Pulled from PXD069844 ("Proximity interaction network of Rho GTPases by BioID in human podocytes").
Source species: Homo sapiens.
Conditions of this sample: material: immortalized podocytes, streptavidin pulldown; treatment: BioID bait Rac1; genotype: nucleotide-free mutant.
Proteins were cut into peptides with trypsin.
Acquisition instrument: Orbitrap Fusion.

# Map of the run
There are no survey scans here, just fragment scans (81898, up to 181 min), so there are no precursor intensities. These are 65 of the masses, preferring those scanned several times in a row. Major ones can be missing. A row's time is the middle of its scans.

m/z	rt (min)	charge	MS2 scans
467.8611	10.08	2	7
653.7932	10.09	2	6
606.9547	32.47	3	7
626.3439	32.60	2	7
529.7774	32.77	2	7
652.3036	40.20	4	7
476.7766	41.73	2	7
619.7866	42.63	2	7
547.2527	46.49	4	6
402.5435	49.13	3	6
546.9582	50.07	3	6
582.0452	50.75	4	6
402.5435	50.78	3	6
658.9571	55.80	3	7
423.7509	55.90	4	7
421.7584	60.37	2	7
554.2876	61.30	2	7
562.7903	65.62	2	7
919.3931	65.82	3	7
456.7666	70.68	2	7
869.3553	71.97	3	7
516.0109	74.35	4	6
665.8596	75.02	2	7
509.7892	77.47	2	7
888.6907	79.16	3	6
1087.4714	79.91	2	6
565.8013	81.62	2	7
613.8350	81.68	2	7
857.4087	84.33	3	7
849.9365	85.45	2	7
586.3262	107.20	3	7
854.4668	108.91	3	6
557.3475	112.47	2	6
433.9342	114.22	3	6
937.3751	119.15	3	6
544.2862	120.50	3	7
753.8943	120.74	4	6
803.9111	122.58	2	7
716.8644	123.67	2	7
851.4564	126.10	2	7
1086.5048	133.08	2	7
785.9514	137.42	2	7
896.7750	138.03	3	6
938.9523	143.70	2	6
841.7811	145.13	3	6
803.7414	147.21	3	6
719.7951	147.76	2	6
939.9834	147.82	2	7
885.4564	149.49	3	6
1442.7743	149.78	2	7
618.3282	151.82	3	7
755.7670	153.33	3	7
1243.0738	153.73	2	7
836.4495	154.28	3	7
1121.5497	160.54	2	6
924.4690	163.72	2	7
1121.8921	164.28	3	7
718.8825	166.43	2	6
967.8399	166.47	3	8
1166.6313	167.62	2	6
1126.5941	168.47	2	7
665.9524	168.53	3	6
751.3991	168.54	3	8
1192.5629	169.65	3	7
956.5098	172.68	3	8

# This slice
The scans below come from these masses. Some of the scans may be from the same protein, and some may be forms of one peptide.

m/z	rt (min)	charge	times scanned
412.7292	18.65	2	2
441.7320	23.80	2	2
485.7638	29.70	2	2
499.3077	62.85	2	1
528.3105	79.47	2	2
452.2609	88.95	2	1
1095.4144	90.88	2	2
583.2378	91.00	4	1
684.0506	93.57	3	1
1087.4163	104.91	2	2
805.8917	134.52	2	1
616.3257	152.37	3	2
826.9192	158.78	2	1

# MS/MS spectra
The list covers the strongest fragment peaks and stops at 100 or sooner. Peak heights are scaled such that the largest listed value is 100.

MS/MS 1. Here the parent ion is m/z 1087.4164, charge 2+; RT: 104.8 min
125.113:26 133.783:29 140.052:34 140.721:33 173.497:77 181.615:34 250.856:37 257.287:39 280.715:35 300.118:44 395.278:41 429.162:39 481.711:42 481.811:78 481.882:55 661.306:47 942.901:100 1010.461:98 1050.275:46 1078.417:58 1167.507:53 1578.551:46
Candidate: EC[Carboxymethyl]PSDEC[Carboxymethyl]GAGVFMASHFDR
Est. probability: 60%
From: Ubiquitin-ribosomal protein eS31 fusion protein (RPS27A, P62979), if the peptide is right
Labelled peaks: y5 661.31 | y8 1010.46 | precursor-H2O++ 1078.42

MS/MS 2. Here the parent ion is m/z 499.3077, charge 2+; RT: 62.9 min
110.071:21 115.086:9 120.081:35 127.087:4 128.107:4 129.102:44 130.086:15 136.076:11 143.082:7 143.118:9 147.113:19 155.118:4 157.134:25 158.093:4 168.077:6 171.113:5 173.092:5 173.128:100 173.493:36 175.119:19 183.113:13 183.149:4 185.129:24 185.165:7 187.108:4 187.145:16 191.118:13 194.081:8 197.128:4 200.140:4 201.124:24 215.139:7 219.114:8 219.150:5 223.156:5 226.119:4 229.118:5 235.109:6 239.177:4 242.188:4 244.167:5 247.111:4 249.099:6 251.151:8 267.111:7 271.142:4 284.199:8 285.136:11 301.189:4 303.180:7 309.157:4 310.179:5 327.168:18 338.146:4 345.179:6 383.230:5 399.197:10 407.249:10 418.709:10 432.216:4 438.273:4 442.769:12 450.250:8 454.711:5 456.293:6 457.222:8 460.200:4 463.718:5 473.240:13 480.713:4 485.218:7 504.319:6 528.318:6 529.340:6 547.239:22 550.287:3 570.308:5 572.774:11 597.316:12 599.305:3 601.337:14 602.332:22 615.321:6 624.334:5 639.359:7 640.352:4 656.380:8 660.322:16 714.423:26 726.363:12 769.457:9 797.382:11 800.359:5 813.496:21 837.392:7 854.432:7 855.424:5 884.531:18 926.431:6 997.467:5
Candidate: LAVLKYYK
Est. probability: 99%
From: Ubiquitin-ribosomal protein eS31 fusion protein (RPS27A, P62979)
Labelled peaks: y1-H2O 129.10 | y1-NH3 130.09 | Imm-Y 136.08 | y1 147.11 | a2 157.13 | b2 185.13 | b3 284.20 | y2 310.18 | y6++ 407.25 | y7++ 442.77 | y3 473.24 | internal VLKY 504.32 | y4 601.34 | y5 714.42 | y6 813.50 | y7 884.53
Likely also present: EVLQNLGPK (2+), giving b2 229.12 | y2 244.17 | y3 301.19 | y5 528.32 | y6 656.38 | y7 769.46

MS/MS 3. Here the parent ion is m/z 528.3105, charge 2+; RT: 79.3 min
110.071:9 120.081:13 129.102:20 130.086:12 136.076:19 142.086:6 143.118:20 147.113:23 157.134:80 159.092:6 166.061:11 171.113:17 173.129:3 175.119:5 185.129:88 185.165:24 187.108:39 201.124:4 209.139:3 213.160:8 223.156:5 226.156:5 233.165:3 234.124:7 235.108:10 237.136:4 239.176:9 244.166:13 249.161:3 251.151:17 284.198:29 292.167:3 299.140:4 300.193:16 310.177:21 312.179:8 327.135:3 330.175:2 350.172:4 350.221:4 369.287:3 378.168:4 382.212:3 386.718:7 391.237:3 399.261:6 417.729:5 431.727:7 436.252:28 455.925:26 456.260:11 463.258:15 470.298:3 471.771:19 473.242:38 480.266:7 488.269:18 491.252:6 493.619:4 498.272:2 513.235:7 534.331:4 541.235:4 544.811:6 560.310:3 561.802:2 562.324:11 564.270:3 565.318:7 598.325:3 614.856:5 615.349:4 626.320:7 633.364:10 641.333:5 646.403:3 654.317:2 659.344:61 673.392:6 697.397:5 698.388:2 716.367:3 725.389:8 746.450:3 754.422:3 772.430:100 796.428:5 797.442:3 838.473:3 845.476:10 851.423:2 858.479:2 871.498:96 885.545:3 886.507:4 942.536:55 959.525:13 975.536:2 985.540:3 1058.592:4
Compared with scan 2, the neutral mass is about 58.01 Da heavier. The peaks in common include scan 2's b2, b3, y1, y2 and y3. Shifted by that mass, divided by the ion's charge: scan 2's y4 to 659.34, y5 to 772.43, y6 to 871.50, y6++ to 436.25, y7 to 942.54.
Candidate: LAVLK[Carboxymethyl]YYK
Est. probability: 75%
From: Ubiquitin-ribosomal protein eS31 fusion protein (RPS27A, P62979), if the peptide is right
Labelled peaks: y1-H2O 129.10 | y1-NH3 130.09 | Imm-Y 136.08 | internal AV-CO 143.12 | y1 147.11 | a2 157.13 | internal AV 171.11 | b2 185.13 | internal VL-CO 185.17 | internal VL 213.16 | b3 284.20 | y2-H2O 292.17 | internal YY-CO 299.14 | internal LK[Carboxymethyl] 300.19 | y2 310.18 | internal YY 327.14 | y4++ 330.18 | internal K[Carboxymethyl]Y 350.17 | y5++ 386.72 | internal VLK[Carboxymethyl] 399.26 | y6++ 436.25 | y7-NH3++ 463.26 | internal AVLK[Carboxymethyl] 470.30 | y7++ 471.77 | y3 473.24 | internal K[Carboxymethyl]YY 513.24 | internal VLK[Carboxymethyl]Y 562.32 | internal LK[Carboxymethyl]YY 626.32 | y4-H2O 641.33 | y4 659.34 | b6 746.45 | y5 772.43 | y6 871.50 | y7 942.54

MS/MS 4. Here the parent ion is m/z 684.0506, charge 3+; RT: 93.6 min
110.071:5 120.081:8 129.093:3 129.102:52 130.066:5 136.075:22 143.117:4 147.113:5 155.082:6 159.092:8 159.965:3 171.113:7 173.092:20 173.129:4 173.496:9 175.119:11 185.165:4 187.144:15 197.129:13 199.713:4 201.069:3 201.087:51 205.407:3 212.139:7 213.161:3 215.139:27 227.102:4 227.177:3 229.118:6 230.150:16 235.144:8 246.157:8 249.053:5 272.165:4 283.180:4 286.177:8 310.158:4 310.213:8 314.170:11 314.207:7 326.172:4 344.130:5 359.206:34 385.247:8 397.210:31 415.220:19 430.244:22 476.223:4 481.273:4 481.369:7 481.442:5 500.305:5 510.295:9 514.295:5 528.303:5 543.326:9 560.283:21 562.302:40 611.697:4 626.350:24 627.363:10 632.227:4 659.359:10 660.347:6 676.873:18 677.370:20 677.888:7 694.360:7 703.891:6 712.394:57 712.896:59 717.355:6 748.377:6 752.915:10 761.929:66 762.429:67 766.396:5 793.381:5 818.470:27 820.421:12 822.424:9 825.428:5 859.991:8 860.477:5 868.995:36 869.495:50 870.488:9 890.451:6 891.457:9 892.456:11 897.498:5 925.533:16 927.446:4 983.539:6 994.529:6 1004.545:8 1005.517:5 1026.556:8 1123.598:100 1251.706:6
Candidate: AEITLVATKPEK[Biotin]LAPSR
Est. probability: 90%
From: Coatomer subunit gamma-2 (COPG2, Q9UBF2)
Labelled peaks: internal VA-CO 143.12 | internal VA 171.11 | a2 173.09 | y1 175.12 | internal LV-CO 185.17 | internal IT-CO 187.14 | internal IT-H2O 197.13 | b2 201.09 | internal TK-H2O 212.14 | internal LV 213.16 | internal IT 215.14 | internal PE 227.10 | internal TK 230.15 | y5++ 272.17 | a3 286.18 | b3 314.17 | internal TLV 314.21 | y3 359.21 | internal TLVA 385.25 | b4-H2O 397.21 | b4 415.22 | y4 430.24 | b5-H2O 510.30 | b5 528.30 | y5 543.33 | y8++ 562.30 | y9++ 626.35 | b6 627.36 | y10++ 676.87 | y10++ 13C 677.37 | internal PEK[Biotin]L 694.36 | y11++ 712.39 | y11++ 13C 712.90 | y12-H2O++ 752.92 | y12++ 761.93 | y12++ 13C 762.43 | y13++ 818.47 | y14-H2O++ 859.99 | y14-NH3++ 860.48 | y14++ 869.00 | y14++ 13C 869.50 | y6 897.50 | y15++ 925.53 | y7 1026.56 | y8 1123.60 | y9 1251.71

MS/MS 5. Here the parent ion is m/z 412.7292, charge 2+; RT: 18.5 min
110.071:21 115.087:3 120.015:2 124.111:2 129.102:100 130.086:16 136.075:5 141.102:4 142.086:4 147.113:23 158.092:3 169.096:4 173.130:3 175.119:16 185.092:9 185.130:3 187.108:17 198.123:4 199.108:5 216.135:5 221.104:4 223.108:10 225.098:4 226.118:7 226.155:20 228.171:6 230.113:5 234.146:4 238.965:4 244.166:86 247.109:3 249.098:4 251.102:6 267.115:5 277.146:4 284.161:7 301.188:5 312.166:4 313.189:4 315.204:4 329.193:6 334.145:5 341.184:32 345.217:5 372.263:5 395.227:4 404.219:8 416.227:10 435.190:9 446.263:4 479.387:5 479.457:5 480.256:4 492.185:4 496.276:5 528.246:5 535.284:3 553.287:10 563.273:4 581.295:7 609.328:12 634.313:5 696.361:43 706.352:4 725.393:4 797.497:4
Candidate: KSYTTPK
Est. probability: 99%
From: Ubiquitin-ribosomal protein eS31 fusion protein (RPS27A, P62979)
Labelled peaks: y1-H2O 129.10 | y1-NH3 130.09 | Imm-Y 136.08 | y1 147.11 | b2-H2O 198.12 | b2-NH3 199.11 | b2 216.14 | y2-H2O 226.16 | y2 244.17 | y3 345.22 | precursor-NH3++ 404.22 | y4 446.26 | b5 581.30 | y5 609.33 | y6 696.36

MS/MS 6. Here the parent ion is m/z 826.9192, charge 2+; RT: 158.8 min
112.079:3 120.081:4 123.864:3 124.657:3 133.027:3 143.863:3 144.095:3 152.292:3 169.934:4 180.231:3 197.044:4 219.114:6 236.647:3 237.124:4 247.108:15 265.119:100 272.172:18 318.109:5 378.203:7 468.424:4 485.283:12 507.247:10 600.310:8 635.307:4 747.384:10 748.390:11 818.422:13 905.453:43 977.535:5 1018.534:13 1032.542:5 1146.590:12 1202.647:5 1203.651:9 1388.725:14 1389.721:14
Candidate: TYLEGEC[Carboxymethyl]LELLRR
Est. probability: 90%
From: HLA class I histocompatibility antigen, alpha chain F (HLA-F, P30511)
Labelled peaks: a2 237.12 | b2-H2O 247.11 | b2 265.12 | b3 378.20 | b4 507.25 | y9 1146.59 | y11 1388.73 | y11 13C 1389.72

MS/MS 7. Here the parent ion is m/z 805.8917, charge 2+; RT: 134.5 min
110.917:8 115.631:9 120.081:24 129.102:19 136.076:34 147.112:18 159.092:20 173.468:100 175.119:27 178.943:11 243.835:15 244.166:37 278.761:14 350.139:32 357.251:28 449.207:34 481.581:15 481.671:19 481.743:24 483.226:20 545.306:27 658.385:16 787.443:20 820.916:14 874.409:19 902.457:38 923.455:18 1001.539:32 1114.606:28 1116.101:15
Candidate: C[Carboxymethyl]TSFLVDELGVVDR
Est. probability: 99%
From: Mitofusin-2 (MFN2, O95140)
Labelled peaks: Imm-F 120.08 | y1 175.12 | y5 545.31 | y6 658.39 | y7 787.44 | y8 902.46 | y9 1001.54 | y10 1114.61

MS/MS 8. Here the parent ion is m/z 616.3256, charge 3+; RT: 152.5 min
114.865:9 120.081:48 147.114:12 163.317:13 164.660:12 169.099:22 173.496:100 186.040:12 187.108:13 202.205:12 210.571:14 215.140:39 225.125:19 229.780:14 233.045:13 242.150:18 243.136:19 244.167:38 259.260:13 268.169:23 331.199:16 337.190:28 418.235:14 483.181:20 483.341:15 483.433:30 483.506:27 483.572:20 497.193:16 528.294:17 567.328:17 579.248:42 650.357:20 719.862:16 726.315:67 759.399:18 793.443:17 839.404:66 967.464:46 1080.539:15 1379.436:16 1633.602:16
Candidate: ELAPAVSVLQLFC[Carboxymethyl]SSPK
Est. probability: 99%
From: Coatomer subunit gamma-2 (COPG2, Q9UBF2) (or a close relative)
Labelled peaks: Imm-F 120.08 | y1 147.11 | internal AP 169.10 | internal VS 187.11 | a2 215.14 | b2-H2O 225.13 | internal LQ 242.15 | b2 243.14 | y2 244.17 | internal PAV 268.17 | y3 331.20 | y4 418.24 | y5 579.25 | b7-H2O 650.36 | y6 726.32 | y7 839.40 | y8 967.46 | y9 1080.54

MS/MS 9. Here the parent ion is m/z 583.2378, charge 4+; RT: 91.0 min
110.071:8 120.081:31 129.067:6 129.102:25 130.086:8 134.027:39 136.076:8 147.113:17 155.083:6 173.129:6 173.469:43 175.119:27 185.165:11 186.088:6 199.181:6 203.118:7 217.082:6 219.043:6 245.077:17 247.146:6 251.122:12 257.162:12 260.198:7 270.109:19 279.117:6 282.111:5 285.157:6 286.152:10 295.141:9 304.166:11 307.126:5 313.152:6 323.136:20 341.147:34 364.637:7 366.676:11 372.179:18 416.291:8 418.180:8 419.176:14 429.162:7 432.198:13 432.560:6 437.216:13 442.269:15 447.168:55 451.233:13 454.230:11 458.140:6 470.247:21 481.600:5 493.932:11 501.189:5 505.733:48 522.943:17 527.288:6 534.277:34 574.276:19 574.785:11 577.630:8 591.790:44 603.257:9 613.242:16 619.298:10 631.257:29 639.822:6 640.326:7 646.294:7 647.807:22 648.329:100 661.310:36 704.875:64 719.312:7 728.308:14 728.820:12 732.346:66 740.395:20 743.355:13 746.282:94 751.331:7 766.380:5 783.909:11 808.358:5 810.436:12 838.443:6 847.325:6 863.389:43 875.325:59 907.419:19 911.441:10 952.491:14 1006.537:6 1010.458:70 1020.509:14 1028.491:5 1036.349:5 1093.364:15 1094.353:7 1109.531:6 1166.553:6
Candidate: REC[Carboxymethyl]PSDEC[Carboxymethyl]GAGVFMASHFDR
Est. probability: 99%
From: Ubiquitin-ribosomal protein eS31 fusion protein (RPS27A, P62979)
Labelled peaks: Imm-H 110.07 | Imm-F 120.08 | internal GA 129.07 | y1 175.12 | internal GAG 186.09 | internal DE-CO 217.08 | internal C[Carboxymethyl]G 219.04 | internal DE 245.08 | internal VF 247.15 | internal FM-CO 251.12 | internal FM 279.12 | internal GAGV 285.16 | b2 286.15 | internal GVF 304.17 | b5-H2O++ 307.13 | b6-H2O++ 364.64 | y6++ 366.68 | a3 419.18 | b3-H2O 429.16 | y7++ 432.20 | y3 437.22 | b3 447.17 | y8++ 505.73 | y4 574.28 | a5 603.26 | b5-H2O 613.24 | y11++ 619.30 | b5 631.26 | y12++ 647.81 | y5 661.31 | y13-H2O++ 719.31 | y13++ 728.31 | y6 732.35 | b6 746.28 | a7 847.33 | y7 863.39 | b7 875.33 | y8 1010.46 | b8 1036.35 | b9 1093.36 | y9 1109.53 | y10 1166.55

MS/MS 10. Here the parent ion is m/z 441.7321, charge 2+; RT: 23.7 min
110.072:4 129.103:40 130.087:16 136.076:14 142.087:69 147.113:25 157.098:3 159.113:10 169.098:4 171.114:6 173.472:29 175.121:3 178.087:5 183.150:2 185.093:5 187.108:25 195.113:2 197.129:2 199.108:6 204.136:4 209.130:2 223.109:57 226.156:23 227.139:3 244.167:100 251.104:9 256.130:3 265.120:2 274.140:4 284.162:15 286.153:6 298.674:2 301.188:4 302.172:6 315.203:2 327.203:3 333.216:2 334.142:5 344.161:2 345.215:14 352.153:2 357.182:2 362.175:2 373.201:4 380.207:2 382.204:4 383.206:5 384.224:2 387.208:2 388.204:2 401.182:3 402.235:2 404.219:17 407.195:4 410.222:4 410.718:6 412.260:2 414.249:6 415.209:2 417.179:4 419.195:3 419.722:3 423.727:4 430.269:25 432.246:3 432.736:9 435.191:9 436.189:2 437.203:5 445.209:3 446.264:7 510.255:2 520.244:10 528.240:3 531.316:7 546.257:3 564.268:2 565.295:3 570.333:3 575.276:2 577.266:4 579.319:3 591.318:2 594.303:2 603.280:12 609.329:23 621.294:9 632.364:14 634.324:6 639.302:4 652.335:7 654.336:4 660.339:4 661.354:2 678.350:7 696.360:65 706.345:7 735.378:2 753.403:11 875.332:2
Relative to scan 5, the neutral mass is about 58.01 Da heavier. The peaks in common include that scan's y1, y2, y3, y4, y5 and y6. Shifted by that mass: that scan's b2 to 274.14, b5 to 639.30.
Candidate: K[Carboxymethyl]SYTTPK
Est. probability: 75%
From: Ubiquitin-ribosomal protein eS31 fusion protein (RPS27A, P62979), if the peptide is right
Labelled peaks: y1-H2O 129.10 | y1-NH3 130.09 | Imm-Y 136.08 | y1 147.11 | a1 159.11 | y2-H2O 226.16 | y2-NH3 227.14 | y2 244.17 | b2-H2O 256.13 | b2 274.14 | y3-H2O 327.20 | internal SYT-H2O 334.14 | y3 345.22 | internal SYT 352.15 | b3-H2O 419.20 | b3 437.20 | y4 446.26 | b4-H2O 520.24 | y5-H2O 591.32 | y5 609.33 | b5-H2O 621.29 | b5 639.30 | y6-H2O 678.35 | y6 696.36

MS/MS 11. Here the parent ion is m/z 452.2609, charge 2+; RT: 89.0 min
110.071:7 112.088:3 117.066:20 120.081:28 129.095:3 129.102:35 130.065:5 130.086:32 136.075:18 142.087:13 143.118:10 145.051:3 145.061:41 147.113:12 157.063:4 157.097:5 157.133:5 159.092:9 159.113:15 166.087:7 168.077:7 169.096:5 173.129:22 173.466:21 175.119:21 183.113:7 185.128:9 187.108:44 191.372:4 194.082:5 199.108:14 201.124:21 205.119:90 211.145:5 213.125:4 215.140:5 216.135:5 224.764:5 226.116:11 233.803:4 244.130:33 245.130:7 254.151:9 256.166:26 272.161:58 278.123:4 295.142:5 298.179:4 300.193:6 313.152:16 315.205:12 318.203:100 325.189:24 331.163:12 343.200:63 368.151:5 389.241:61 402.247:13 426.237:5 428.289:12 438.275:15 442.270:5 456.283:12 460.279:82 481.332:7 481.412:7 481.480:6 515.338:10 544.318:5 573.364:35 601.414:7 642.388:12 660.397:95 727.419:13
Candidate: K[Formyl]SSLAELK
Est. probability: 80%
Runners-up: [Formyl]-KSSLAELK (confidence 10%)
Too few site-determining ions to place the modification firmly.
From: Actin filament-associated protein 1-like 1 (AFAP1L1, Q8TED9)
Labelled peaks (top candidate): a1 129.10 | y1-NH3 130.09 | y1 147.11 | a2 216.14 | b2 244.13 | internal SLA-H2O 254.15 | internal SLA 272.16 | b3-H2O 313.15 | b3 331.16 | y3 389.24 | b4-H2O 426.24 | y4-H2O 442.27 | y4 460.28 | y5 573.36 | y6-H2O 642.39 | y6 660.40

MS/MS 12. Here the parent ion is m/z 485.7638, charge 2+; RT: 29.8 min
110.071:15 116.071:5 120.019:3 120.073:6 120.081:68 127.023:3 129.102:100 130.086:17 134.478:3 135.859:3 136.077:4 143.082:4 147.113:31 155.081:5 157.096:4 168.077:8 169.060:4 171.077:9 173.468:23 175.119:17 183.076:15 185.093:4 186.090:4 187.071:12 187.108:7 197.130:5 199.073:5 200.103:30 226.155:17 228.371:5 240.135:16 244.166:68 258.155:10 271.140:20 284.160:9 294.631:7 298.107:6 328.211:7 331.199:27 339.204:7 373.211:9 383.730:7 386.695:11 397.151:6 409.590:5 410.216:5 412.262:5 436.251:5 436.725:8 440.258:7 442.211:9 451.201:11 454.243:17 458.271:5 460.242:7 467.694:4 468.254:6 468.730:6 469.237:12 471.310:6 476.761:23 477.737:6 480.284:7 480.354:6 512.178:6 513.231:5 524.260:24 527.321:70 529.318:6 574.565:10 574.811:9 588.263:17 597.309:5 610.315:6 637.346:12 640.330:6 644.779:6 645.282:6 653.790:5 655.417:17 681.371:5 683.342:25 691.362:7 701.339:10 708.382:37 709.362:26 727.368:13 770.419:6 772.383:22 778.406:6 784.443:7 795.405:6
Candidate: EGDIPKSPK
Est. probability: 90%
From: Thioredoxin domain-containing protein 2 (TXNDC2, Q86VQ3)
Labelled peaks: y1-H2O 129.10 | y1-NH3 130.09 | y1 147.11 | b2-H2O 169.06 | b2 187.07 | y2-H2O 226.16 | y2 244.17 | y3 331.20 | y7-H2O++ 383.73 | precursor-H2O++ 476.76 | b6 640.33 | b7-H2O 709.36 | b7 727.37

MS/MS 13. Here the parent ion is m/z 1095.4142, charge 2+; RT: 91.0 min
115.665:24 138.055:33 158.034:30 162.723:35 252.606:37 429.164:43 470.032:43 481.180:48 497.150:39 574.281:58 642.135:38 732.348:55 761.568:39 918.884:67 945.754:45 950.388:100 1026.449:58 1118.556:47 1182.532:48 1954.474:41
Against scan 9, this peptide measures about 140.11 Da lighter. Shared peaks include that scan's y4 and y6. Moved by the same mass: scan 9's y10 to 1026.45 (y8 here).
Candidate: EC[Carboxymethyl]PSDEC[Carboxymethyl]GAGVFM[Oxidation]ASHFDR
Est. probability: 90%
From: Ubiquitin-ribosomal protein eS31 fusion protein (RPS27A, P62979)
Labelled peaks: internal PSDE 429.16 | y4 574.28 | y6 732.35 | y17++ 950.39 | y8 1026.45 | y10 1182.53

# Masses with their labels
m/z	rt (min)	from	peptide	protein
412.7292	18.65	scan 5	KSYTTPK	RPS27A
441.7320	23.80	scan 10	K[Carboxymethyl]SYTTPK (uncertain)	RPS27A, if the peptide is right
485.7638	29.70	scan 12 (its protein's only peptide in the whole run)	EGDIPKSPK	TXNDC2 (rests on one peptide)
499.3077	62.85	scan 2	LAVLKYYK	RPS27A
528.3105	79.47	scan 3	LAVLK[Carboxymethyl]YYK (uncertain)	RPS27A, if the peptide is right
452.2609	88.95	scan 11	K[Formyl]SSLAELK (site uncertain)	AFAP1L1
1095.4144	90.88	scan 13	EC[Carboxymethyl]PSDEC[Carboxymethyl]GAGVFM[Oxidation]ASHFDR	RPS27A
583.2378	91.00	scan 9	REC[Carboxymethyl]PSDEC[Carboxymethyl]GAGVFMASHFDR	RPS27A
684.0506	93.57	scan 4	AEITLVATKPEK[Biotin]LAPSR	COPG2
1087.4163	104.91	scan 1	EC[Carboxymethyl]PSDEC[Carboxymethyl]GAGVFMASHFDR (uncertain)	RPS27A, if the peptide is right
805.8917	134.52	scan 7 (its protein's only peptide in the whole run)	C[Carboxymethyl]TSFLVDELGVVDR	MFN2 (rests on one peptide)
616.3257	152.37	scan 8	ELAPAVSVLQLFC[Carboxymethyl]SSPK	COPG2 (or a close relative)
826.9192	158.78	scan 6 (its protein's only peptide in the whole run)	TYLEGEC[Carboxymethyl]LELLRR	HLA-F (rests on one peptide)

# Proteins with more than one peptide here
- Scans 2, 5, 9 and 13: 4 peptides of Ubiquitin-ribosomal protein eS31 fusion protein (RPS27A, P62979). These scans cover residues 83-89, 100-107 and 119-138 of its 156 residues. Scans 1, 3 and 10 may belong here too.
- Scans 4 and 8: 2 peptides of Coatomer subunit gamma-2 (COPG2, Q9UBF2). These scans cover residues 284-300 and 591-607 of its 871 residues. 1 of the peptides could also come from a close relative.